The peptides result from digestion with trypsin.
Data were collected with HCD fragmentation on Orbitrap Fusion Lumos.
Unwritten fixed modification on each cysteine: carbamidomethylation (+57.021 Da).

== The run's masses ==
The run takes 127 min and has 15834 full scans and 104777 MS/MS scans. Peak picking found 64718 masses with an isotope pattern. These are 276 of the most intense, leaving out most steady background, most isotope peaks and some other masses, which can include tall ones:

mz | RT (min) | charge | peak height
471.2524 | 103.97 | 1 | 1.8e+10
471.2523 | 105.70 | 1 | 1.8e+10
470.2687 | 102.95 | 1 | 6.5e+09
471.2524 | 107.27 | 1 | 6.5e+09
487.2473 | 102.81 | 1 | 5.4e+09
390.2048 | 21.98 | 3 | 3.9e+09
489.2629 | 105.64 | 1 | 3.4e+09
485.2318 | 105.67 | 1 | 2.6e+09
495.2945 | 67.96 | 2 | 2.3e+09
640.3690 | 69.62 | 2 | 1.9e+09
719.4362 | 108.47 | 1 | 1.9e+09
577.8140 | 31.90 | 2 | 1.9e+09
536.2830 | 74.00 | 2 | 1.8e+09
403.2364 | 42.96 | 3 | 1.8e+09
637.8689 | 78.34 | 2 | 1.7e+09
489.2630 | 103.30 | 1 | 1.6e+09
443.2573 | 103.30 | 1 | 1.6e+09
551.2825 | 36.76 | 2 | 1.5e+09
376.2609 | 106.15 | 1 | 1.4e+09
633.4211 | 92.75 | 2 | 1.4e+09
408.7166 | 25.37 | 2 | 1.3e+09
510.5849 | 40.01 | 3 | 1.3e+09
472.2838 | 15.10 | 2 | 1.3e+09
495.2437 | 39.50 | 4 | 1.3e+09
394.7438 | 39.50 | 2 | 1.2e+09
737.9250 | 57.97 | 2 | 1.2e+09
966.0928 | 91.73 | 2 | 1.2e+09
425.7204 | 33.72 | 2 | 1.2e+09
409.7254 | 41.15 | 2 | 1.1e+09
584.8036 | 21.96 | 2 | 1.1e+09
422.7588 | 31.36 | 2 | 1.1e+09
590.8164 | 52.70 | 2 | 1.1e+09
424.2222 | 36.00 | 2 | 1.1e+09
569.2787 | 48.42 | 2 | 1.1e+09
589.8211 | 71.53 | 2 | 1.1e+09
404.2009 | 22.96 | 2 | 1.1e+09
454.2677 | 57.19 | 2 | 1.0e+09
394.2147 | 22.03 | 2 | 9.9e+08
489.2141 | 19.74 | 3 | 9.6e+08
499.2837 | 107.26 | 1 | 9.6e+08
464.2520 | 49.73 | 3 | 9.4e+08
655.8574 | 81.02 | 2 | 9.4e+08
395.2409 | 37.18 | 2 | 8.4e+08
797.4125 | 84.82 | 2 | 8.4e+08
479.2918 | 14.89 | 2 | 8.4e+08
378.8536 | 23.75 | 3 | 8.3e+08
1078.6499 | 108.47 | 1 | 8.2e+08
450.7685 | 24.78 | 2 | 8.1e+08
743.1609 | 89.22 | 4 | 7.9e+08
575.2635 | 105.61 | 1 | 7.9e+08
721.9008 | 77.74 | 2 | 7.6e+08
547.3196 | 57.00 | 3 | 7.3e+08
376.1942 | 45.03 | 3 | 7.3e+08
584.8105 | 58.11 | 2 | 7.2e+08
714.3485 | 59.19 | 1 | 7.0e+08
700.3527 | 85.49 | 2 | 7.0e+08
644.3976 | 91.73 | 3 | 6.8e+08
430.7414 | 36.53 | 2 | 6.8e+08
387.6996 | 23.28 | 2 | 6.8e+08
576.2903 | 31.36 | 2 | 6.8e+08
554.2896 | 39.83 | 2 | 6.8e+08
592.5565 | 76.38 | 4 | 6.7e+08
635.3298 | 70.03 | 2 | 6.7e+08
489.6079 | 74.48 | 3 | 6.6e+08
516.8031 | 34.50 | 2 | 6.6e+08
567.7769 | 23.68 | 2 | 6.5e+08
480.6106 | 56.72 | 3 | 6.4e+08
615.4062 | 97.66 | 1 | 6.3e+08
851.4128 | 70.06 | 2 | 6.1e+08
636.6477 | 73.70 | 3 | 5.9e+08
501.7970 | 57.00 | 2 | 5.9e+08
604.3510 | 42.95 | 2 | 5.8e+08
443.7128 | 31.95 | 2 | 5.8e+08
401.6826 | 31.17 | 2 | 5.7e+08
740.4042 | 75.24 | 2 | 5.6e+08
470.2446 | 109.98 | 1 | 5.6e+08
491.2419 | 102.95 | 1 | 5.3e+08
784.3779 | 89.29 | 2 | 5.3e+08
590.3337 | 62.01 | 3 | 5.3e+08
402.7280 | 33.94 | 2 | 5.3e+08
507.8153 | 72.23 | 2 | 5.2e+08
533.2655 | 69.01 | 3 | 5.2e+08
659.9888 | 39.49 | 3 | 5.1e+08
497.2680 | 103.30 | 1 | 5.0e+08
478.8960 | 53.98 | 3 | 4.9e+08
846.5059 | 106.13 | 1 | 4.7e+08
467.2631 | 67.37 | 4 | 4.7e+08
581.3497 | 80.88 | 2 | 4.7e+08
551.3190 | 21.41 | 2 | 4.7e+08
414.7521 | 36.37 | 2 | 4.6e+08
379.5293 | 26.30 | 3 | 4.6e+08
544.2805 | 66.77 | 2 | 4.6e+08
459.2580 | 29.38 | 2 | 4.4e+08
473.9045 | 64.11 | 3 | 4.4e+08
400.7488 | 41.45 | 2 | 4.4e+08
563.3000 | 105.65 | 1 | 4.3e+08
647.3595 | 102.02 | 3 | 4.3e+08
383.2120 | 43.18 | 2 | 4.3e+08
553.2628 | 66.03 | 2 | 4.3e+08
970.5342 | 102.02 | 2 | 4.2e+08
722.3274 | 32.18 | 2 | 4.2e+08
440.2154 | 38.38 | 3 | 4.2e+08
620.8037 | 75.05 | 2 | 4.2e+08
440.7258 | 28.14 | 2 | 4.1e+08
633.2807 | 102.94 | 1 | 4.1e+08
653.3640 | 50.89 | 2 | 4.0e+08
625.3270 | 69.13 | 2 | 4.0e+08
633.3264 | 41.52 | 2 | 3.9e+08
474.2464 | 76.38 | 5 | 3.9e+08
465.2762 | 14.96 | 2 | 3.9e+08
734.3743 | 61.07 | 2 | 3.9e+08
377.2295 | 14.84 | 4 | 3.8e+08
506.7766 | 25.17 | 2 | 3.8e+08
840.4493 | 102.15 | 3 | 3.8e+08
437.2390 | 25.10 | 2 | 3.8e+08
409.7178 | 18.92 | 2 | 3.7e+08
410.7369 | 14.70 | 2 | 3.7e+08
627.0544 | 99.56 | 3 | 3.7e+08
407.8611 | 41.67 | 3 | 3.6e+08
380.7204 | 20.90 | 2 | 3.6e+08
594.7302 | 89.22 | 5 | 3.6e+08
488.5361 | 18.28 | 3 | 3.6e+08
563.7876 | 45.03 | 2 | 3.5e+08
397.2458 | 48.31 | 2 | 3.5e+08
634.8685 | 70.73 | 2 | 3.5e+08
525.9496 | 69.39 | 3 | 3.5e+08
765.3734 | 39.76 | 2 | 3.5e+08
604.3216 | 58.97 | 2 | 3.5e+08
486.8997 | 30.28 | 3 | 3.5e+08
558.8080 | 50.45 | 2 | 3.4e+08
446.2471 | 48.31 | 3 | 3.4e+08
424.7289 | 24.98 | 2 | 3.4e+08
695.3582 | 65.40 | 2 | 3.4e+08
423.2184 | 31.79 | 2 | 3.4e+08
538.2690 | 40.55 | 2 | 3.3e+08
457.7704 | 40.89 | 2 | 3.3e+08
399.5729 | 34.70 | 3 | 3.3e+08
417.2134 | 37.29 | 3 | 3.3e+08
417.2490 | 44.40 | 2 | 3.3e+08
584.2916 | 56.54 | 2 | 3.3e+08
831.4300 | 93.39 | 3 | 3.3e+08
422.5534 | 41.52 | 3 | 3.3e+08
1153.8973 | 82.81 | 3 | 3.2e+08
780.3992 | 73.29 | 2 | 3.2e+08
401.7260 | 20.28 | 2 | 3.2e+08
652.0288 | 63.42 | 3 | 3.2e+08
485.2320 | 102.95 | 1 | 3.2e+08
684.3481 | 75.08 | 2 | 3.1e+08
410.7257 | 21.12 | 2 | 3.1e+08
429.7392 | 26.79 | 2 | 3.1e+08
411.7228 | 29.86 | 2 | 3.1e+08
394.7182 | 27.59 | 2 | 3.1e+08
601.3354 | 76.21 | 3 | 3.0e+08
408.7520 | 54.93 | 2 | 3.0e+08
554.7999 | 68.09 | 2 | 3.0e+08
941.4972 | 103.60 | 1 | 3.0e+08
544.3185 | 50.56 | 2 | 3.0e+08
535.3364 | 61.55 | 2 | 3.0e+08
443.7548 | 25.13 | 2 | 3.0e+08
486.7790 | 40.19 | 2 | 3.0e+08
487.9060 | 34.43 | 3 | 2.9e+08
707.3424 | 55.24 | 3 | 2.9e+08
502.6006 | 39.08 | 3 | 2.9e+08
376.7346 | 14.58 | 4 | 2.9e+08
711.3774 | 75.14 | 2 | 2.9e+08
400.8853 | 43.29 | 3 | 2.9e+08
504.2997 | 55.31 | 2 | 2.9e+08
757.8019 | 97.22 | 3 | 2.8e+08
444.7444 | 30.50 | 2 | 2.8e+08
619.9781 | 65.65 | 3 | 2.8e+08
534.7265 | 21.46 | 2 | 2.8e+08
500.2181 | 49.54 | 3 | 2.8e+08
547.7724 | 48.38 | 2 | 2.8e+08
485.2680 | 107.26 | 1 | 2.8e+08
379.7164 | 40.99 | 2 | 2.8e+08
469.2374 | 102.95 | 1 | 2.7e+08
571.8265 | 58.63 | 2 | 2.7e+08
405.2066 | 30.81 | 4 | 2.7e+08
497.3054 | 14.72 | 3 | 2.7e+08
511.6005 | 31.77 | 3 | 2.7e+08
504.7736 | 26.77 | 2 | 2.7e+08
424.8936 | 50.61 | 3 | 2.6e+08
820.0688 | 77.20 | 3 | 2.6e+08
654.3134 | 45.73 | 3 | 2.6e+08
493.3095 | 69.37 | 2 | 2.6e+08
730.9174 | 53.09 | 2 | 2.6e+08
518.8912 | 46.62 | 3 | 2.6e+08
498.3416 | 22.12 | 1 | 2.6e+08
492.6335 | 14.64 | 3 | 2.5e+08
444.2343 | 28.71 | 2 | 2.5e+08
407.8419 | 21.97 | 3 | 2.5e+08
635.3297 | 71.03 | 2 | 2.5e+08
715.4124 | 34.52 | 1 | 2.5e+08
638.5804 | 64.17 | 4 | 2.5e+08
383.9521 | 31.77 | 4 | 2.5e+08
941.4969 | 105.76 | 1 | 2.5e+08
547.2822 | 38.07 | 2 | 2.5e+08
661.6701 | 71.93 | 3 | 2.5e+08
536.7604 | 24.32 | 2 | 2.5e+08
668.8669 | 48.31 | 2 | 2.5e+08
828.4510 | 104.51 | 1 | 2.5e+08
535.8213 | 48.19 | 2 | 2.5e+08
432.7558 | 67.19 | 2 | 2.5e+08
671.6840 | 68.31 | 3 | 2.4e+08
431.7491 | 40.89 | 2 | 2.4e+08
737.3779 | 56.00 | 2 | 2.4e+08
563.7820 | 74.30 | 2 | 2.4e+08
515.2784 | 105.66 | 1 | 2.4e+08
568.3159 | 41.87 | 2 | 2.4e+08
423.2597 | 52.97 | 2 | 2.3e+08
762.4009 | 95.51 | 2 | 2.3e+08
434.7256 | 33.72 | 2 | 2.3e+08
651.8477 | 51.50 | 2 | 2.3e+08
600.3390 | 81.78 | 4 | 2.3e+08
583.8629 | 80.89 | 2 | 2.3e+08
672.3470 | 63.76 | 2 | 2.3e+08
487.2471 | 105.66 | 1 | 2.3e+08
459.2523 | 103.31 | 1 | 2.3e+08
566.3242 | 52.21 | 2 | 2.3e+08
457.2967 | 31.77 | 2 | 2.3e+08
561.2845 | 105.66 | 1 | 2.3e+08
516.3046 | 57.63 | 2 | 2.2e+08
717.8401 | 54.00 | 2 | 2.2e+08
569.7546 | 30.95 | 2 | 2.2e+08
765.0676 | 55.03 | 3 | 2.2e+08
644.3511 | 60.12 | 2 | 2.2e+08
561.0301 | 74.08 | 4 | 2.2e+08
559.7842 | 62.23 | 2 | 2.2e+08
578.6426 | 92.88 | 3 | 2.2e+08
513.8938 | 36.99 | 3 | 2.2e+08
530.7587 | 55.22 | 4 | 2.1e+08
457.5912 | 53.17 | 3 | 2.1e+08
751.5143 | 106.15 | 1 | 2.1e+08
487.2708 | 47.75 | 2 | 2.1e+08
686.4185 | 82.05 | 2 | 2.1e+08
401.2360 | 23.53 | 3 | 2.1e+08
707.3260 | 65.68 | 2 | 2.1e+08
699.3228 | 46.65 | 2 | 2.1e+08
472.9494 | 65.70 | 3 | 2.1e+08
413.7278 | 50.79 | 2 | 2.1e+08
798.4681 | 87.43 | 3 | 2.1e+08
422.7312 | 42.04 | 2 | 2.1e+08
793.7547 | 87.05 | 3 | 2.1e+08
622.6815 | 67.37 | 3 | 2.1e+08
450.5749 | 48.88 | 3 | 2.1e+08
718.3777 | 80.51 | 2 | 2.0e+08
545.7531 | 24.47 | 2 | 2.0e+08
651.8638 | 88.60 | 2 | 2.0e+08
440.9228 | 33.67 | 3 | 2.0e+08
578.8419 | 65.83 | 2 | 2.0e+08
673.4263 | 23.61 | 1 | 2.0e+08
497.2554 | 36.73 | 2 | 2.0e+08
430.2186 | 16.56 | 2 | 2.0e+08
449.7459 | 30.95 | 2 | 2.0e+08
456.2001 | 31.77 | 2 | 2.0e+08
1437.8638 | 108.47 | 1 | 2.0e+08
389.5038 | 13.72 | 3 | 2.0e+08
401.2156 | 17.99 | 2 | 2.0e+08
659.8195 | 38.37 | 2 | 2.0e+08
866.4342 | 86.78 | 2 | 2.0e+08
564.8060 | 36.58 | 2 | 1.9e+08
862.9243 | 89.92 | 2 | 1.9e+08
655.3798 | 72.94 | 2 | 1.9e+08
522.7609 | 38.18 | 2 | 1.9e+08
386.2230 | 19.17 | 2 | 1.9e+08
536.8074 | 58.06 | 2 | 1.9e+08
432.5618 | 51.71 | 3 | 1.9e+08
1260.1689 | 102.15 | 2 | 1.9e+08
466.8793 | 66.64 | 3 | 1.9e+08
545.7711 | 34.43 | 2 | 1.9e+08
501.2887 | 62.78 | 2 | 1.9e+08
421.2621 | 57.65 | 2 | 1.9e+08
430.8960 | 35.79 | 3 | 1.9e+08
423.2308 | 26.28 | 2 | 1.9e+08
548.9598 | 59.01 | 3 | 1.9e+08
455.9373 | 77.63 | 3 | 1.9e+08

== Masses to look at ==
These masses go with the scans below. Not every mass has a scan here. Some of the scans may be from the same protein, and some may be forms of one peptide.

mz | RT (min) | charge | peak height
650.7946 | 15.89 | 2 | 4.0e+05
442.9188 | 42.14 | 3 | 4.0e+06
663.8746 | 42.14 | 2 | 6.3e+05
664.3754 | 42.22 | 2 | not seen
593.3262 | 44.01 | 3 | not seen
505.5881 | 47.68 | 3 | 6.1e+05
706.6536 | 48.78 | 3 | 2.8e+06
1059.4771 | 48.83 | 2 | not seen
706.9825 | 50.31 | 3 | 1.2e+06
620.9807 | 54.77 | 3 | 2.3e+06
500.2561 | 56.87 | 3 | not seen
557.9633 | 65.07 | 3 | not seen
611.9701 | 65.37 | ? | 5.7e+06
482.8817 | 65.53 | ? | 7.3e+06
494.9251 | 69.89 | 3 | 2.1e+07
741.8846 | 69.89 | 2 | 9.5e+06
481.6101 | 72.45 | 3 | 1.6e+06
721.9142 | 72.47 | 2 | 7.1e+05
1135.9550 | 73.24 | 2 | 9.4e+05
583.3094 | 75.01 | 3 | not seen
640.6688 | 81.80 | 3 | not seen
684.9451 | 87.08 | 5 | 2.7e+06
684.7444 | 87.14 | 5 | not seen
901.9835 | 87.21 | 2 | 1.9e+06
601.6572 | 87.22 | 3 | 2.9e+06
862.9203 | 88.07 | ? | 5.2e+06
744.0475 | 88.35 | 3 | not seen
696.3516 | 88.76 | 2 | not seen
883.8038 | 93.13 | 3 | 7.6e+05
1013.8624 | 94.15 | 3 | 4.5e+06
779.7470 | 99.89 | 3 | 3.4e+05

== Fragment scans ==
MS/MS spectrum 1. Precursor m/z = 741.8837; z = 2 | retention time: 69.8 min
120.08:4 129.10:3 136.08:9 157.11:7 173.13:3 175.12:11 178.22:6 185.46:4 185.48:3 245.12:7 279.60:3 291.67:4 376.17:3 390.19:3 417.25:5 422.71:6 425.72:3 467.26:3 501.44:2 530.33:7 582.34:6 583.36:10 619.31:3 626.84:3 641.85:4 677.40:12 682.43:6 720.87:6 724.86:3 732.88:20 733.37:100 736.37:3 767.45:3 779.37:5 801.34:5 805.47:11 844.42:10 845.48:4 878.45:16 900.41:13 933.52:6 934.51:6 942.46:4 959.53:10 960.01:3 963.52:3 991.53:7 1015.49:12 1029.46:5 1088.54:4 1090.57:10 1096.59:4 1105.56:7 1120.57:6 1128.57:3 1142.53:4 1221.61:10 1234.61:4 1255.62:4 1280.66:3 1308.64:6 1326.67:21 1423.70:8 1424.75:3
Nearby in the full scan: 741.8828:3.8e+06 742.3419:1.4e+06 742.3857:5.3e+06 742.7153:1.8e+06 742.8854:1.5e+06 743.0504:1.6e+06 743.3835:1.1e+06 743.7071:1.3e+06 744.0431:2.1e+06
Labelled peaks: 175.12 y1 | 801.34 y6 | 900.41 y7 | 1029.46 y8 | 1142.53 y9 | 1255.62 y10 | 1326.67 y11 | 583.36 b5 | 682.43 b6 | 845.48 b7 | 959.53 b8 | 1090.57 b9 | 1221.61 b10 | 1308.64 b11 | 157.11 y1-H2O | 245.12 y2-NH3 | 376.17 y3-NH3 | 619.31 y10-H2O++ | 1280.66 a11 | 732.88 precursor-H2O++ | 733.37 precursor-NH3++ | 136.08 Imm-Y
Candidate: RALLEVYNMMSR
How sure: 99%
Runners-up: none found

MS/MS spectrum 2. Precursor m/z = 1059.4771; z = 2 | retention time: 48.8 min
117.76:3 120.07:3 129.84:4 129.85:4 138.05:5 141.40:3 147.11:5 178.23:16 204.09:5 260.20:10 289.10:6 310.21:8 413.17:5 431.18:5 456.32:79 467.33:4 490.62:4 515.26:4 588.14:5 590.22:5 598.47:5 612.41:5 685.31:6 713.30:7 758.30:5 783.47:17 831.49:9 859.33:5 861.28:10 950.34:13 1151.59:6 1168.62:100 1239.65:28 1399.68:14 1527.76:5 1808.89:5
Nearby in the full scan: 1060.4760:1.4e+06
Labelled peaks: 147.11 y1 | 260.20 y2 | 456.32 y4 | 612.41 y6 | 783.47 y8 | 1168.62 y11 | 1239.65 y12 | 1399.68 y13 | 1527.76 y14 | 431.18 b4 | 950.34 b8 | 1151.59 y11-NH3 | 413.17 b4-H2O | 861.28 b7-H2O | 289.10 CQ internal | 310.21 PVL internal
Candidate: EVDSCQCAPCQGNGVPVLK
How sure: 99%
Runners-up: none found

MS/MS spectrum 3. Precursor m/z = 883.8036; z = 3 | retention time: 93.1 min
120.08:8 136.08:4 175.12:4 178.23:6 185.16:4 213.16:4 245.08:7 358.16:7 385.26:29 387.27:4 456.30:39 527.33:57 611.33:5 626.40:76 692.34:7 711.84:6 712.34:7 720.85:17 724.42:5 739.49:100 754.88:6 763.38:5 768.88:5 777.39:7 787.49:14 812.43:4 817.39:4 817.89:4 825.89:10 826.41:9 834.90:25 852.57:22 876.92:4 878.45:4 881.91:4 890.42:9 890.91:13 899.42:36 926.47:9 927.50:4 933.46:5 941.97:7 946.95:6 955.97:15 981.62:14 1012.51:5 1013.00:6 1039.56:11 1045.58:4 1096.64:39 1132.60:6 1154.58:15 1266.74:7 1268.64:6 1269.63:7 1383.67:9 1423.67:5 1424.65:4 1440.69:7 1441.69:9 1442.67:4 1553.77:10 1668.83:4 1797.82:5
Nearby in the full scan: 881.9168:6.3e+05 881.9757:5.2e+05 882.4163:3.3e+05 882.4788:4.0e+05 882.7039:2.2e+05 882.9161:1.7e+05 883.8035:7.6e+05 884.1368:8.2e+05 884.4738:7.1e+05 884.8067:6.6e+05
Labelled peaks: 175.12 y1 | 385.26 y3 | 456.30 y4 | 527.33 y5 | 626.40 y6 | 739.49 y7 | 852.57 y8 | 981.62 y9 | 1096.64 y10 | 1266.74 y12 | 611.33 b6 | 724.42 b7 | 926.47 b9 | 1039.56 b10 | 1154.58 b11 | 1268.64 b12 | 1383.67 b13 | 692.34 b13++ | 1440.69 b14 | 720.85 b14++ | 1553.77 b15 | 777.39 b15++ | 834.90 b16++ | 1797.82 b17 | 899.42 b17++ | 955.97 b18++ | 1012.51 b19++ | 1423.67 b14-NH3 | 711.84 b14-H2O++ | 712.34 b14-NH3++ | 768.88 b15-NH3++ | 825.89 b16-H2O++ | 890.42 b17-H2O++ | 890.91 b17-NH3++ | 946.95 b18-H2O++ | 185.16 VL-CO internal | 213.16 VL internal | 245.08 DE internal | 358.16 LDE internal | 120.08 Imm-F | 1441.69 b14 isotope
Candidate: FGGVLHLSDLDNDGLDEIIVAAPLR
How sure: 99%
Runners-up: none found

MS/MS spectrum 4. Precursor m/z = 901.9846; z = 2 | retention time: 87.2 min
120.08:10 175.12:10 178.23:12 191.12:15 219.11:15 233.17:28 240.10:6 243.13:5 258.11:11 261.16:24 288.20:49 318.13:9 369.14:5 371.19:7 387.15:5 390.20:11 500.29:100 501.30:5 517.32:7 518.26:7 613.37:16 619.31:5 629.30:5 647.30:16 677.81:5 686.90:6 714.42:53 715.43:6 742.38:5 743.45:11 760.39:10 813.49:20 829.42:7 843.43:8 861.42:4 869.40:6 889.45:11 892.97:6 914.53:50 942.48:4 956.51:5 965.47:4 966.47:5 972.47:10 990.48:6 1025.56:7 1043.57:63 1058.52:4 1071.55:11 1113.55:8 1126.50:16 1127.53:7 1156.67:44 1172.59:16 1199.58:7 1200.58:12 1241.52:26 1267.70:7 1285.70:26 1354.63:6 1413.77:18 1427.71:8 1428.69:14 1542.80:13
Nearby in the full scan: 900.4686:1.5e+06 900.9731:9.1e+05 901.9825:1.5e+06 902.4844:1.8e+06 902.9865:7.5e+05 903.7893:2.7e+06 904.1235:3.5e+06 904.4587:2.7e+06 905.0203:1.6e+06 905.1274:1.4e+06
Labelled peaks: 175.12 y1 | 288.20 y2 | 500.29 y4 | 613.37 y5 | 714.42 y6 | 813.49 y7 | 914.53 y8 | 1043.57 y9 | 1156.67 y10 | 1285.70 y11 | 1413.77 y12 | 1542.80 y13 | 261.16 b2 | 390.20 b3 | 518.26 b4 | 647.30 b5 | 760.39 b6 | 990.48 b8 | 1025.56 y9-H2O | 1267.70 y11-H2O | 742.38 b6-H2O | 972.47 b8-H2O | 1071.55 b9-H2O | 1172.59 b10-H2O | 233.17 a2 | 619.31 a5 | 892.97 precursor-H2O++ | 240.10 EQ-H2O internal | 243.13 LE internal | 258.11 EQ internal | 369.14 EQE-H2O internal | 371.19 LEQ internal | 387.15 EQE internal | 120.08 Imm-F
Candidate: FLEQELETVTIPDLR
How sure: 99%
Runners-up: none found

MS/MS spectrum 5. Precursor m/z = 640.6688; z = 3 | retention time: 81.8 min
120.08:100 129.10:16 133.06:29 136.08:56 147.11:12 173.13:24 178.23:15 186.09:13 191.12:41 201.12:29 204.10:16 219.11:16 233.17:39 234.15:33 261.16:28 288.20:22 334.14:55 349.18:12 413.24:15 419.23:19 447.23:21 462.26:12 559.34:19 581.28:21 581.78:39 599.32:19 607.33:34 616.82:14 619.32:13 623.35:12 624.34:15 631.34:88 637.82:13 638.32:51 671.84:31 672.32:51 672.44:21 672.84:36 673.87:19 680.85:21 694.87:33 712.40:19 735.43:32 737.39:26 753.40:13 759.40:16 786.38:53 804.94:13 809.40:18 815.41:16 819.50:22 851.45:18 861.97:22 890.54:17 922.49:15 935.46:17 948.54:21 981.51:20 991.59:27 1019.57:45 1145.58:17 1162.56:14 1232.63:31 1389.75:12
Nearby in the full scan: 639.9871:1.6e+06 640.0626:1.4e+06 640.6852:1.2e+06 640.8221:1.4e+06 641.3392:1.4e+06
Labelled peaks: 147.11 y1 | 234.15 y2 | 349.18 y3 | 462.26 y4 | 599.32 y5 | 712.40 y6 | 1145.58 y10 | 1232.63 y11 | 616.82 y11++ | 680.85 y12++ | 737.39 y13++ | 851.45 y15++ | 219.11 b2 | 334.14 b3 | 447.23 b4 | 129.10 y1-H2O | 671.84 y12-H2O++ | 672.32 y12-NH3++ | 815.41 b8-NH3 | 191.12 a2 | 419.23 a4 | 413.24 ADLI internal | 120.08 Imm-F
Candidate: FADLIQSGTFQLHLDSK
How sure: 99%
Runners-up: none found

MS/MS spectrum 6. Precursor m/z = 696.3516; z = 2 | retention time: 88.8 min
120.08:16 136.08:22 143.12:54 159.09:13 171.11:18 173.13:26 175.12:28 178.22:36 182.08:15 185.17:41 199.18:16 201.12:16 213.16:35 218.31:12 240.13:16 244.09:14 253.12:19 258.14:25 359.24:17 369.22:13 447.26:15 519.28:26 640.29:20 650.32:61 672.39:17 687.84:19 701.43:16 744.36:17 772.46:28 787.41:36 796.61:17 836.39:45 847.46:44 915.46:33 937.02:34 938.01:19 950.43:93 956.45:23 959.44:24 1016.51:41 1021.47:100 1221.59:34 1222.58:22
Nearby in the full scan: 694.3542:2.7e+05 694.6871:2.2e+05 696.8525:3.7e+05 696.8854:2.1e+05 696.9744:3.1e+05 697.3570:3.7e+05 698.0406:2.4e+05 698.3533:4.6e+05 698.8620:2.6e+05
Labelled peaks: 175.12 y1 | 359.24 y3 | 519.28 y4 | 650.32 y5 | 836.39 y6 | 950.43 y7 | 1021.47 y8 | 1221.59 y10 | 171.11 b2 | 258.14 b3 | 240.13 b3-H2O | 143.12 a2 | 687.84 precursor-NH3++ | 173.13 IS-CO internal | 201.12 IS internal | 159.09 Imm-W
Candidate: GISLANWMCLAR
How sure: 99%
Runners-up: none found

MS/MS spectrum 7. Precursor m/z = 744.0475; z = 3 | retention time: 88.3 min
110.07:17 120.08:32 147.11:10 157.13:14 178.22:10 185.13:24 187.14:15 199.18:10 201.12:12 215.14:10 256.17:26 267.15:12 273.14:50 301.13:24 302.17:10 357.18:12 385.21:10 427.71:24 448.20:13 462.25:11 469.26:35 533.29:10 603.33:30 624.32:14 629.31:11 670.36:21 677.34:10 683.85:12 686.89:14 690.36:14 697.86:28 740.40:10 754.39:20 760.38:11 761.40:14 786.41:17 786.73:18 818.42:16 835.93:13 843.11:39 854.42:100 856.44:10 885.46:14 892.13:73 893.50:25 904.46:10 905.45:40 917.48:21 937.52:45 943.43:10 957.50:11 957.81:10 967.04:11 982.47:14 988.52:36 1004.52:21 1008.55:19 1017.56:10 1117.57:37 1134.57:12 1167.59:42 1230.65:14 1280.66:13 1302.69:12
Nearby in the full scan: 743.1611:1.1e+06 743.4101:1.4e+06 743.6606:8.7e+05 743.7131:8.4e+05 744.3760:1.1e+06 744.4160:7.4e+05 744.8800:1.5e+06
Labelled peaks: 629.31 y4 | 854.42 y6 | 427.71 y6++ | 982.47 y7 | 215.14 b2 | 1134.57 b10 | 760.38 b7-H2O | 1230.65 b11-NH3 | 187.14 a2 | 302.17 a3 | 120.08 Imm-F
Candidate: TLDSFTIIQDLQPQYQYR selected as M+1
How sure: 70%
Runners-up: none found

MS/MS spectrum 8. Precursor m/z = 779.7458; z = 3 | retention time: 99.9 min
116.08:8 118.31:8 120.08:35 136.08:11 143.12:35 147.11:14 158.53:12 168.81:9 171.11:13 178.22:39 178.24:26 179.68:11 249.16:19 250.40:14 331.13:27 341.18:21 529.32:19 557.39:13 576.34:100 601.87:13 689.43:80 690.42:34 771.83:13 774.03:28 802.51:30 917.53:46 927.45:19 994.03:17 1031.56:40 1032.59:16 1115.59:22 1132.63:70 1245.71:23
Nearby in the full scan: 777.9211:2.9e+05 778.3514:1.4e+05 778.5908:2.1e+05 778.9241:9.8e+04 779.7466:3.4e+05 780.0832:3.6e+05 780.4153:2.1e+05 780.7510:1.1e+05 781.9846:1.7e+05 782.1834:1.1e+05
Labelled peaks: 147.11 y1 | 576.34 y6 | 689.43 y7 | 802.51 y8 | 917.53 y9 | 1031.56 y10 | 1132.63 y11 | 1245.71 y12 | 171.11 b2 | 1115.59 y11-NH3 | 341.18 b4-H2O | 927.45 b10-H2O | 143.12 a2 | 331.13 TND internal | 120.08 Imm-F
Candidate: GISTLDAEASFITNDLLGSALTK
How sure: 90%
Runners-up: none found

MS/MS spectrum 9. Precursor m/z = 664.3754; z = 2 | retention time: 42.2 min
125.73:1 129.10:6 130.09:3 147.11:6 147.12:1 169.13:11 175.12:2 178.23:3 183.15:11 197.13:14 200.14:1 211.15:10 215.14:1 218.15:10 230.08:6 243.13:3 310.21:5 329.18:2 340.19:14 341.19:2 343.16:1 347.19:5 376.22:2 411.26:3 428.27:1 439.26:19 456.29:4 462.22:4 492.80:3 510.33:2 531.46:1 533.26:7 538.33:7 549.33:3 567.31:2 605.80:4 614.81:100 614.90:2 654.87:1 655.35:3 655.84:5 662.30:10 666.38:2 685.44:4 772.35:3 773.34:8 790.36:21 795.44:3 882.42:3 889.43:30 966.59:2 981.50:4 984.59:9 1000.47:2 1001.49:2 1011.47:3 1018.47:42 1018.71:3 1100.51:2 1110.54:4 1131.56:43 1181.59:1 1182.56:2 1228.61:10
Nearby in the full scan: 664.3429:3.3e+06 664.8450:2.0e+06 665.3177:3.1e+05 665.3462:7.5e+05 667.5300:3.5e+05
Labelled peaks: 147.11 y1 | 218.15 y2 | 347.19 y3 | 462.22 y4 | 533.26 y5 | 662.30 y6 | 790.36 y7 | 889.43 y8 | 197.13 b2 | 310.21 b3 | 129.10 y1-H2O | 130.09 y1-NH3 | 200.14 y2-H2O | 329.18 y3-H2O | 772.35 y7-H2O | 773.34 y7-NH3 | 169.13 a2
Candidate: VPLKVQEADEAK selected as M+1
How sure: 90%
Runners-up: none found

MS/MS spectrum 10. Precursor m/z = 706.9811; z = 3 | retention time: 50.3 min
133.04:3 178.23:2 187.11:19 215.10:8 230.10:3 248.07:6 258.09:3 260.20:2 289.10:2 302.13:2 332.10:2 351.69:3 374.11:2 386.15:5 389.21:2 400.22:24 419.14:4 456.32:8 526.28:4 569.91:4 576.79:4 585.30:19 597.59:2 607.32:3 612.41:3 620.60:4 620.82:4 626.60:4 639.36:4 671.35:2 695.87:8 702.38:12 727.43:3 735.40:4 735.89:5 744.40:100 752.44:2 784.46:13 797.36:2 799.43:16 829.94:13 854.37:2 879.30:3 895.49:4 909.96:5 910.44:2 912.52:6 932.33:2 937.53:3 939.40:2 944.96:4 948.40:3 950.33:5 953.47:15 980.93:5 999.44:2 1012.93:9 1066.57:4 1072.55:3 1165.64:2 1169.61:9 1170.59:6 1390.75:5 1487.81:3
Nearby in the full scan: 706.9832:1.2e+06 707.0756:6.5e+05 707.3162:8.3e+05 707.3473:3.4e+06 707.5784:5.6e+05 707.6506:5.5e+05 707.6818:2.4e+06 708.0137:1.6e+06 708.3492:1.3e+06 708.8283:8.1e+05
Compared with scan 2, this peptide measures about 0.98 Da heavier. Recurring here: that scan's b8, y2, y4 and y6. Moved by the same mass: that scan's y8 to 784.46, y11 to 1169.61.
Labelled peaks: 260.20 y2 | 456.32 y4 | 612.41 y6 | 727.43 y7 | 784.46 y8 | 912.52 y9 | 1072.55 y10 | 1169.61 y11 | 585.30 y11++ | 620.82 y12++ | 879.30 b7 | 950.33 b8 | 895.49 y9-NH3 | 576.79 y11-NH3++ | 932.33 b8-H2O | 133.04 Imm-C(cam)
Candidate: EVDSCQCAPCQGN[Deamidated]GVPVLK
How sure: 99%
Runners-up: none found

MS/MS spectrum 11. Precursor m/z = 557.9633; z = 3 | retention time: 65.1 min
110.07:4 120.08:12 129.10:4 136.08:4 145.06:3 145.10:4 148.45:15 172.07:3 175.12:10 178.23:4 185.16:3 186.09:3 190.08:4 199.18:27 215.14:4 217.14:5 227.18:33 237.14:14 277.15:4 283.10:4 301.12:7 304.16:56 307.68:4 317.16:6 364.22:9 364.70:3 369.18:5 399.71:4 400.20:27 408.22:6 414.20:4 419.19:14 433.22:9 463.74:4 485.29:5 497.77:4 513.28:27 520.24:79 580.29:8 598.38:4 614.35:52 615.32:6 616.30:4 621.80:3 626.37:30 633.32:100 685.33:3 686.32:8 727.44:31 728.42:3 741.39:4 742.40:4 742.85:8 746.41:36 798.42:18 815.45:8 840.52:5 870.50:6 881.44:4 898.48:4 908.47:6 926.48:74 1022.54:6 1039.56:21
Labelled peaks: 175.12 y1 | 304.16 y2 | 419.19 y3 | 520.24 y4 | 633.32 y5 | 317.16 y5++ | 746.41 y6 | 237.14 b2 | 400.20 b3 | 513.28 b4 | 626.37 b5 | 741.39 b6 | 798.42 b7 | 399.71 b7++ | 926.48 b8 | 463.74 b8++ | 1039.56 b9 | 615.32 y5-H2O | 616.30 y5-NH3 | 364.70 y6-H2O++ | 908.47 b8-H2O | 1022.54 b9-NH3 | 485.29 a4 | 598.38 a5 | 898.48 a8 | 186.09 GQ internal | 199.18 IL-CO internal | 215.14 LT internal | 227.18 IL internal | 277.15 YI internal | 301.12 N[Deamidated]GQ internal | 414.20 LN[Deamidated]GQ internal | 110.07 Imm-H | 136.08 Imm-Y
Candidate: VHYILN[Deamidated]GQILTDER
How sure: 99%
Runners-up: none found

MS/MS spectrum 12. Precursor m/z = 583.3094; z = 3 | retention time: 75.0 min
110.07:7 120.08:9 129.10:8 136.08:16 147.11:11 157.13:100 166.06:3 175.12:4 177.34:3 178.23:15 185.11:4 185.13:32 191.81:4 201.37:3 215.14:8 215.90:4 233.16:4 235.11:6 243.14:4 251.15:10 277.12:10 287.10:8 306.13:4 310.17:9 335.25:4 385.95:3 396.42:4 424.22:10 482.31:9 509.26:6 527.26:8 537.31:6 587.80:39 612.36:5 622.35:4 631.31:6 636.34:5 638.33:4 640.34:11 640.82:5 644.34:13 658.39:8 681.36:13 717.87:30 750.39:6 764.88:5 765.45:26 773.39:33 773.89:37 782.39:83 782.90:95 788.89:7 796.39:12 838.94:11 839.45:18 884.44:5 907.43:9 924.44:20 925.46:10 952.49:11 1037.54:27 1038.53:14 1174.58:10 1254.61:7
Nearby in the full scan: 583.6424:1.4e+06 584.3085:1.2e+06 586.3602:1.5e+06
Labelled peaks: 147.11 y1 | 310.17 y2 | 424.22 y3 | 537.31 y4 | 681.36 y6 | 796.39 y7 | 924.44 y8 | 1037.54 y9 | 1174.58 y10 | 587.80 y10++ | 644.34 y11++ | 717.87 y12++ | 782.39 y13++ | 838.94 y14++ | 185.13 b2 | 129.10 y1-H2O | 907.43 y8-NH3 | 773.39 y13-H2O++ | 773.89 y13-NH3++ | 157.13 a2 | 215.14 LE-CO internal | 243.14 LE internal | 251.15 LH internal | 277.12 EF internal | 527.26 EFLH internal | 110.07 Imm-H | 120.08 Imm-F | 136.08 Imm-Y | 782.90 y13++ isotope | 839.45 y14++ isotope
Candidate: ALEFLHLQDGSINYK
How sure: 99%
Runners-up: none found

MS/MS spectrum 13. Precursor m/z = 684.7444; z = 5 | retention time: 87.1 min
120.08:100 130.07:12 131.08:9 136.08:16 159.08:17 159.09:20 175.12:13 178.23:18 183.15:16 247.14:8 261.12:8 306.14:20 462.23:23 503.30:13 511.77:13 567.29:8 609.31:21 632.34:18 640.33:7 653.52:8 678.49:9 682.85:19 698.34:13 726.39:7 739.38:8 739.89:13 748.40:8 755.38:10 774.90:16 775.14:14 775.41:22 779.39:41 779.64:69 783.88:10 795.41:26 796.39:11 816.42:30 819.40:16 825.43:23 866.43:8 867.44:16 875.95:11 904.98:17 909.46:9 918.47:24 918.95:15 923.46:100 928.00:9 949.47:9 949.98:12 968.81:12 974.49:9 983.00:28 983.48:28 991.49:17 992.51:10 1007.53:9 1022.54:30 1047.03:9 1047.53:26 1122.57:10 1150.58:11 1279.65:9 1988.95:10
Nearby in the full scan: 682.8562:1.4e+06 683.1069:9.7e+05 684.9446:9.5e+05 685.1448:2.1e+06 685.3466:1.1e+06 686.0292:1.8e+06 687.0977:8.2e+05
Labelled peaks: 175.12 y1 | 503.30 y4 | 632.34 y5 | 795.41 y6 | 866.43 y7 | 923.46 y8 | 462.23 y8++ | 1022.54 y9 | 511.77 y9++ | 1150.58 y10 | 1279.65 y11 | 640.33 y11++ | 783.88 y13++ | 819.40 y14++ | 875.95 y15++ | 949.47 y16++ | 968.81 y26+++ | 159.08 b2 | 306.14 b3 | 567.29 y10-NH3++ | 867.44 y15-NH3++ | 918.47 b18-H2O++ | 131.08 a2 | 120.08 Imm-F | 136.08 Imm-Y | 159.09 Imm-W | 949.98 y16++ isotope
Candidate: TGFPLSGAHFTPTHAFLATWEQVGAYEEAKR
How sure: 99%
Runners-up: none found

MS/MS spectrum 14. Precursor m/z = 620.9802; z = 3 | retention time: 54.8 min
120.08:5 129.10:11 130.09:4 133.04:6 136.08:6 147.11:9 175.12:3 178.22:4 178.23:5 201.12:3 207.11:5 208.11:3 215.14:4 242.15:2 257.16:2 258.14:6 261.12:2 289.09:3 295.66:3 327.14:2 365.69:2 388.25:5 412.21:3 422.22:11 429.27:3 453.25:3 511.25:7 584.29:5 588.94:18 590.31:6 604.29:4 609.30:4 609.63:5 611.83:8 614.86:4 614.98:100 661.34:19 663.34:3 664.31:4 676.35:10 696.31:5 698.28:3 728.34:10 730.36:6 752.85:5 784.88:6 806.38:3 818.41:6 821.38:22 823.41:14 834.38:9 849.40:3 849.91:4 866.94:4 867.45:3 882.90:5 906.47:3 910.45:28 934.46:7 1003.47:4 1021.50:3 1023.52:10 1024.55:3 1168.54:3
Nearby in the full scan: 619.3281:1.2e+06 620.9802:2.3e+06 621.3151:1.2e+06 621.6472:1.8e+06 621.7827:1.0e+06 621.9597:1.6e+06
Labelled peaks: 147.11 y1 | 388.25 y3 | 676.35 y5 | 823.41 y6 | 412.21 y6++ | 910.45 y7 | 1023.52 y8 | 818.41 y14++ | 866.94 y15++ | 129.10 y1-H2O | 130.09 y1-NH3 | 257.16 y2-H2O | 258.14 y2-NH3 | 806.38 y6-NH3 | 208.11 b2-H2O | 422.22 b4-NH3 | 590.31 b6-NH3 | 295.66 b6-NH3++ | 661.34 b7-NH3 | 821.38 b8-NH3 | 934.46 b9-NH3 | 1021.50 b10-NH3 | 511.25 b10-NH3++ | 1168.54 b11-NH3 | 584.29 b11-H2O++ | 664.31 b12-H2O++ | 728.34 b13-H2O++ | 784.88 b14-H2O++ | 849.40 b15-NH3++ | 614.98 precursor-H2O+++ | 201.12 LS internal | 242.15 QL internal | 120.08 Imm-F | 133.04 Imm-C(cam)
Candidate: QPGRPAACLSFCQLQK
How sure: 99%
Runners-up: none found

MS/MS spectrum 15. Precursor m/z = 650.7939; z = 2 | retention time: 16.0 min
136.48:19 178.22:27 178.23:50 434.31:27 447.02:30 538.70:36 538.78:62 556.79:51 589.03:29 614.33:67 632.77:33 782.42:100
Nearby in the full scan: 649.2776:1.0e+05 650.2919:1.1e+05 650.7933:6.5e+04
Labelled peaks: 614.33 y6 | 782.42 y8
Candidate: ECNNPAPQQGGK selected as M+1
How sure: 60%
Runners-up: none found

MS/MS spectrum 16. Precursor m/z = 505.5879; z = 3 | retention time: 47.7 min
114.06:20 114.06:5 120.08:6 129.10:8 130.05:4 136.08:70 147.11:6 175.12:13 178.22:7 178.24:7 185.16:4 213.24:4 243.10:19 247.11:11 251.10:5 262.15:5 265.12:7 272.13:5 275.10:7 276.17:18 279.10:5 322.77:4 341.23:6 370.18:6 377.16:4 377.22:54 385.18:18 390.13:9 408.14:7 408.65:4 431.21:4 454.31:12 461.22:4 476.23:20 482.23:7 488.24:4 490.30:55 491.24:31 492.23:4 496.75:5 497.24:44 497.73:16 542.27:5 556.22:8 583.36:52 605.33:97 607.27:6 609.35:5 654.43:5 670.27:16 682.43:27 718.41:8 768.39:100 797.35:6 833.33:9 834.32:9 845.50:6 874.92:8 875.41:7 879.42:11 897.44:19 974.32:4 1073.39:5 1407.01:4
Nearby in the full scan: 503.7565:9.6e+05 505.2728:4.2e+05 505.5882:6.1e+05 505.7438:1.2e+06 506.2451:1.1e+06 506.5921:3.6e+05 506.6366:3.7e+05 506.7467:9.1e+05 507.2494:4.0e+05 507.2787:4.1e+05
Compared with scan 1, the neutral mass is about 31.99 Da heavier. Recurring here: that scan's b5, b6 and y1. Shifted by that mass: scan 1's y6 to 833.33.
Labelled peaks: 175.12 y1 | 262.15 y2 | 556.22 y4 | 670.27 y5 | 833.33 y6 | 341.23 b3 | 454.31 b4 | 583.36 b5 | 682.43 b6 | 492.23 y4-CH4SO | 408.65 y6-NH3++ | 136.08 Imm-Y
Candidate: RALLEVYNM[Oxidation]M[Oxidation]SR
How sure: 99%
Runners-up: none found

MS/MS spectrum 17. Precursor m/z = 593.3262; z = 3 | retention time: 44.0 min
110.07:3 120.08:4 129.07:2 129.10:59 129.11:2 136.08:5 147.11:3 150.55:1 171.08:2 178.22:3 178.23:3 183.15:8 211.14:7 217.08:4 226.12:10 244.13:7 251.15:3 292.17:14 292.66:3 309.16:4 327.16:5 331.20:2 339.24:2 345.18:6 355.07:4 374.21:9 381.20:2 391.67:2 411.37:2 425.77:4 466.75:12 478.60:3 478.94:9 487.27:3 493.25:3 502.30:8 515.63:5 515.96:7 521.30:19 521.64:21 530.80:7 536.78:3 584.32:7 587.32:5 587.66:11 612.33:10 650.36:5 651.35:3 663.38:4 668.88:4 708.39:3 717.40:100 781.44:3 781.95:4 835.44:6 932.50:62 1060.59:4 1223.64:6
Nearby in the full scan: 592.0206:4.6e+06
Labelled peaks: 650.36 y5 | 835.44 y7 | 932.50 y8 | 466.75 y8++ | 1060.59 y9 | 530.80 y9++ | 612.33 y10++ | 668.88 y11++ | 717.40 y12++ | 478.60 y12+++ | 781.44 y13++ | 521.30 y13+++ | 217.08 b2 | 345.18 b3 | 381.20 y6-NH3++ | 708.39 y12-H2O++ | 327.16 b3-H2O | 587.32 precursor-H2O+++ | 587.66 precursor-NH3+++ | 183.15 PI-CO internal | 211.14 PI internal | 244.13 DK internal | 292.17 YK internal | 374.21 PIY internal | 502.30 KPIY internal | 120.08 Imm-F | 129.11 Imm-R | 136.08 Imm-Y | 521.64 y13+++ isotope | 781.95 y13++ isotope
Candidate: TDKPIYKPGQTVQFR
How sure: 99%
Runners-up: none found

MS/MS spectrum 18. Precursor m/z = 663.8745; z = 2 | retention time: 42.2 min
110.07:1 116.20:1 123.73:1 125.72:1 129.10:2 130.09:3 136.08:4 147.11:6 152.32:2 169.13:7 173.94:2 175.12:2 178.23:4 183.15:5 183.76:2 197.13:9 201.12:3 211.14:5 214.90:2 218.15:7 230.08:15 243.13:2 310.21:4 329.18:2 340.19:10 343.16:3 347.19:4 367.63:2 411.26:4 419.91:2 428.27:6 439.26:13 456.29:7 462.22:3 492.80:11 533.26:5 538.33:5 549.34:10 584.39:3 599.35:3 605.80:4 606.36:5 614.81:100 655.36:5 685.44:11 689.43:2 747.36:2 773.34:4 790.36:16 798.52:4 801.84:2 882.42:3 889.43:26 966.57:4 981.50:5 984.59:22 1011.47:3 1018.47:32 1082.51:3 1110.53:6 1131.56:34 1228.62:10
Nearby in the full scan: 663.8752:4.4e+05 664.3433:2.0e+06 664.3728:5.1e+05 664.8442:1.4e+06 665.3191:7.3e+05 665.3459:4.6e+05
Labelled peaks: 147.11 y1 | 218.15 y2 | 347.19 y3 | 462.22 y4 | 533.26 y5 | 790.36 y7 | 889.43 y8 | 197.13 b2 | 310.21 b3 | 129.10 y1-H2O | 130.09 y1-NH3 | 201.12 y2-NH3 | 329.18 y3-H2O | 773.34 y7-NH3 | 169.13 a2 | 655.36 precursor-NH3++
Candidate: VPLKVQEADEAK
How sure: 90%
Runners-up: none found

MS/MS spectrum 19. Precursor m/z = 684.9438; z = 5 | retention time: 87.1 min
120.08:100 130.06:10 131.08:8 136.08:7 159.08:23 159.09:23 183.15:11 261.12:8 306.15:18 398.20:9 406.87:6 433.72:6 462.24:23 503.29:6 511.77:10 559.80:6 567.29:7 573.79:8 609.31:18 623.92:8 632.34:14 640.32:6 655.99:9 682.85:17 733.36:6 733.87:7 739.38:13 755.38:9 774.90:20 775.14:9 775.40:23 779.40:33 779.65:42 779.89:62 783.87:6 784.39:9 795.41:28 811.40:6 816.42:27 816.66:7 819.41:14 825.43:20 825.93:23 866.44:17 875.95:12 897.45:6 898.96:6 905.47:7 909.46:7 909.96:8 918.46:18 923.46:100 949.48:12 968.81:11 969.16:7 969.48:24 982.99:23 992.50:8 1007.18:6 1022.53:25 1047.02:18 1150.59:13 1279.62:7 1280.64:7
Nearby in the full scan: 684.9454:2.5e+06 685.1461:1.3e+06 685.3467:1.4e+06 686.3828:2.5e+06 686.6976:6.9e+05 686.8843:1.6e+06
Labelled peaks: 503.29 y4 | 632.34 y5 | 795.41 y6 | 398.20 y6++ | 866.44 y7 | 433.72 y7++ | 923.46 y8 | 462.24 y8++ | 1022.53 y9 | 511.77 y9++ | 1150.59 y10 | 1279.62 y11 | 640.32 y11++ | 733.36 y12++ | 783.87 y13++ | 819.41 y14++ | 875.95 y15++ | 949.48 y16++ | 968.81 y26+++ | 159.08 b2 | 306.15 b3 | 567.29 y10-NH3++ | 918.46 b18-H2O++ | 131.08 a2 | 120.08 Imm-F | 136.08 Imm-Y | 159.09 Imm-W | 733.87 y12++ isotope | 1280.64 y11 isotope
Candidate: TGFPLSGAHFTPTHAFLATWEQVGAYEEAKR selected as M+1
How sure: 99%
Runners-up: none found

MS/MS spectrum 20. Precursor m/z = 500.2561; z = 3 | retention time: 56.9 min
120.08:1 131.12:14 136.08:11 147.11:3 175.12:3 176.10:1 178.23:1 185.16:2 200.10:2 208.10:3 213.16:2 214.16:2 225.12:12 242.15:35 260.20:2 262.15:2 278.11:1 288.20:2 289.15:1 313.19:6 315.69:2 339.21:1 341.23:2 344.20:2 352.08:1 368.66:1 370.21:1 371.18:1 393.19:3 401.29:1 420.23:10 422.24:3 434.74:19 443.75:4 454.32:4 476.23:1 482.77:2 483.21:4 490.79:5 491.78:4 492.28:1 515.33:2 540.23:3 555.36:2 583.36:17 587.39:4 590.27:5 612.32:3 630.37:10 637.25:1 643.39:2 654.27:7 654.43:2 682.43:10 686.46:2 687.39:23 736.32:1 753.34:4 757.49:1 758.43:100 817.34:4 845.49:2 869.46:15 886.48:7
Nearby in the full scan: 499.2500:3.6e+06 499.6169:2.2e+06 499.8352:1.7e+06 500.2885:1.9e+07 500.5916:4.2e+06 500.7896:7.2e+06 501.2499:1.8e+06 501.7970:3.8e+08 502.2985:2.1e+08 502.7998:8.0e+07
Against scan 16, this peptide measures about 16.00 Da lighter. Recurring here: that scan's b3, b4, b5, b6, y1 and y2. Shifted by that mass: that scan's y4 to 540.23, y5 to 654.27, y6 to 817.34.
Labelled peaks: 175.12 y1 | 262.15 y2 | 393.19 y3 | 540.23 y4 | 654.27 y5 | 817.34 y6 | 341.23 b3 | 454.32 b4 | 583.36 b5 | 682.43 b6 | 845.49 b7 | 590.27 y5-CH4SO | 637.25 y5-NH3 | 753.34 y6-CH4SO | 555.36 a5 | 654.43 a6 | 136.08 Imm-Y
Candidate: RALLEVYNM[Oxidation]MSR
How sure: 90%
Runners-up: RALLEVYNMM[Oxidation]SR, probability 10%
Probably mixed in: IQAGPICIK, 2+, precursor 500.29. Ions: 147.11 y1 | 242.15 b2 | 260.20 y2 | 313.19 b3 | 370.21 b4 | 420.23 y3 | 630.37 y5 | 687.39 y6 | 758.43 y7 | 886.48 y8

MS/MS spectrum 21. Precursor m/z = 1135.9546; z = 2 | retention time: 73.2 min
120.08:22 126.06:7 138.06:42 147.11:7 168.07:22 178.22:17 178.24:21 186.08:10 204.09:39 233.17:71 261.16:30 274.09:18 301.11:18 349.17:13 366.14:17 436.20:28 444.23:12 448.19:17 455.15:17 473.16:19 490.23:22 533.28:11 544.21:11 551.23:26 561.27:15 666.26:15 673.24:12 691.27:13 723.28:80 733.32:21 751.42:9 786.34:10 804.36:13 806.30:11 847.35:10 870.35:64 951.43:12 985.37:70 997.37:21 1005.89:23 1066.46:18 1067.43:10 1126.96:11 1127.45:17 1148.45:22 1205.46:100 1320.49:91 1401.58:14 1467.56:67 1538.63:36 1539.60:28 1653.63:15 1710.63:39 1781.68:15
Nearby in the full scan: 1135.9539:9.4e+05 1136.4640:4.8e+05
Labelled peaks: 147.11 y1 | 349.17 y3 | 436.20 y4 | 551.23 y5 | 666.26 y6 | 723.28 y7 | 870.35 y8 | 985.37 y9 | 1148.45 y10 | 1205.46 y11 | 1320.49 y12 | 1467.56 y13 | 1653.63 y15 | 1710.63 y16 | 1781.68 y17 | 1005.89 y20++ | 261.16 b2 | 490.23 b5 | 561.27 b6 | 733.32 b8 | 804.36 b9 | 951.43 b10 | 1066.46 b11 | 1401.58 b14 | 997.37 y20-NH3++ | 786.34 b9-H2O | 233.17 a2 | 533.28 a6 | 1126.96 precursor-H2O++ | 1127.45 precursor-NH3++ | 301.11 GGDA internal | 120.08 Imm-F
Candidate: FIGGDAGDAFDGYDFGDDSSDK
How sure: 99%
Runners-up: none found

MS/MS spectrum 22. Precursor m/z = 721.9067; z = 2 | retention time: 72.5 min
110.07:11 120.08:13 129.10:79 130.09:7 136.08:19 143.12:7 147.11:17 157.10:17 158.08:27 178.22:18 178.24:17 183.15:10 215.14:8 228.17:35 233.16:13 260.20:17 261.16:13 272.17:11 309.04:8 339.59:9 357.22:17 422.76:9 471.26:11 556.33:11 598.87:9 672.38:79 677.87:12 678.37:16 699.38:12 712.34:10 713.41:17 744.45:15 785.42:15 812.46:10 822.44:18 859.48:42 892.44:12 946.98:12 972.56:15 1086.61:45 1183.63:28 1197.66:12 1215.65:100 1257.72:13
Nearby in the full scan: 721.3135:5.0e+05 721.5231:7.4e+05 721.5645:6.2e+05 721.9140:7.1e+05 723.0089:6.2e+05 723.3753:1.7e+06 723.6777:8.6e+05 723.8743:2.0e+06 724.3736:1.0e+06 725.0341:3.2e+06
Labelled peaks: 147.11 y1 | 260.20 y2 | 744.45 y6 | 859.48 y7 | 972.56 y8 | 1086.61 y9 | 1215.65 y10 | 672.38 y11++ | 228.17 b2 | 357.22 b3 | 471.26 b4 | 812.46 b7 | 1183.63 b10 | 129.10 y1-H2O | 130.09 y1-NH3 | 713.41 precursor-NH3++
Candidate: VKENIDILEELK
How sure: 90%
Runners-up: none found

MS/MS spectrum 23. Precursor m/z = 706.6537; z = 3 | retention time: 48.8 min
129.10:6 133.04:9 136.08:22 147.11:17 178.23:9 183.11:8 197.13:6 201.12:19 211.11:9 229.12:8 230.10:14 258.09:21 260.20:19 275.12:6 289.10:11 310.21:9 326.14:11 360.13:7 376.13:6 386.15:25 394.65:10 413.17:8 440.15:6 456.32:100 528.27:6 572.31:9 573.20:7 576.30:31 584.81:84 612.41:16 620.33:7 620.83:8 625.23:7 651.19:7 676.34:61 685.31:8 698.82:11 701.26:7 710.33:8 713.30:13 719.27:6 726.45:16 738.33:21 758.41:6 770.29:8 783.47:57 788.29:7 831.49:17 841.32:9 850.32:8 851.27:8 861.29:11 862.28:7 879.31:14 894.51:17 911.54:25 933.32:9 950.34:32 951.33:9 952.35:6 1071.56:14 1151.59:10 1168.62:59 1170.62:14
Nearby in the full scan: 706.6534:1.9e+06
Same neutral mass as scan 2, at another charge and at about the same time. Shared peaks include scan 2's b8, y1, y2, y4, y6, y8 and y11.
Labelled peaks: 147.11 y1 | 260.20 y2 | 456.32 y4 | 612.41 y6 | 726.45 y7 | 783.47 y8 | 911.54 y9 | 1071.56 y10 | 1168.62 y11 | 584.81 y11++ | 620.33 y12++ | 229.12 b2 | 719.27 b6 | 950.34 b8 | 129.10 y1-H2O | 894.51 y9-NH3 | 1151.59 y11-NH3 | 576.30 y11-NH3++ | 211.11 b2-H2O | 326.14 b3-H2O | 413.17 b4-H2O | 573.20 b5-H2O | 701.26 b6-H2O | 861.29 b7-H2O | 933.32 b8-NH3 | 201.12 a2 | 197.13 VP internal | 230.10 PC-CO internal | 258.09 PC internal | 289.10 CQ internal | 310.21 PVL internal | 360.13 QCA internal | 376.13 SCQ internal | 386.15 PCQ internal | 133.04 Imm-C(cam) | 620.83 y12++ isotope
Candidate: EVDSCQCAPCQGNGVPVLK
How sure: 99%
Runners-up: none found

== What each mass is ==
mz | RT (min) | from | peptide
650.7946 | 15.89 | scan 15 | ECNNPAPQQGGK selected as M+1 (uncertain)
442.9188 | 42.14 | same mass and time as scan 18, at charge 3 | VPLKVQEADEAK
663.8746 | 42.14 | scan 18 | VPLKVQEADEAK
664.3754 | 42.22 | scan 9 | VPLKVQEADEAK selected as M+1
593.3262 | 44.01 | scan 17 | TDKPIYKPGQTVQFR
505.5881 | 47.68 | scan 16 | RALLEVYNM[Oxidation]M[Oxidation]SR
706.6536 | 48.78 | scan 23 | EVDSCQCAPCQGNGVPVLK
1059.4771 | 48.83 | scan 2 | EVDSCQCAPCQGNGVPVLK
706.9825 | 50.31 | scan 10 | EVDSCQCAPCQGN[Deamidated]GVPVLK
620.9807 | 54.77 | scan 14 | QPGRPAACLSFCQLQK
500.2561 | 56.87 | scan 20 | RALLEVYNM[Oxidation]MSR (site uncertain)
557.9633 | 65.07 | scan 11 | VHYILN[Deamidated]GQILTDER
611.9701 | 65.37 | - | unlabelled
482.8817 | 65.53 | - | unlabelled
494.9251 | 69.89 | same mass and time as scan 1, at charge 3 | RALLEVYNMMSR
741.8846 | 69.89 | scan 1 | RALLEVYNMMSR
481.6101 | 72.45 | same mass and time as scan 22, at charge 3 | VKENIDILEELK
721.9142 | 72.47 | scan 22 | VKENIDILEELK
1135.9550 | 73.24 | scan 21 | FIGGDAGDAFDGYDFGDDSSDK
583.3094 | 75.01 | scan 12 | ALEFLHLQDGSINYK
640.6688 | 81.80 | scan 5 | FADLIQSGTFQLHLDSK
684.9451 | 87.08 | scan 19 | TGFPLSGAHFTPTHAFLATWEQVGAYEEAKR selected as M+1
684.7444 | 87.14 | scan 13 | TGFPLSGAHFTPTHAFLATWEQVGAYEEAKR
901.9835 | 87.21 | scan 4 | FLEQELETVTIPDLR
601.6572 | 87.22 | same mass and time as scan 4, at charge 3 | FLEQELETVTIPDLR
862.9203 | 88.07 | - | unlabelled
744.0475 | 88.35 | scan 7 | TLDSFTIIQDLQPQYQYR selected as M+1 (uncertain)
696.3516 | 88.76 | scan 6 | GISLANWMCLAR
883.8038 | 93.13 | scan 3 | FGGVLHLSDLDNDGLDEIIVAAPLR
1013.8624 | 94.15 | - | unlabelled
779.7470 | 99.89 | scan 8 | GISTLDAEASFITNDLLGSALTK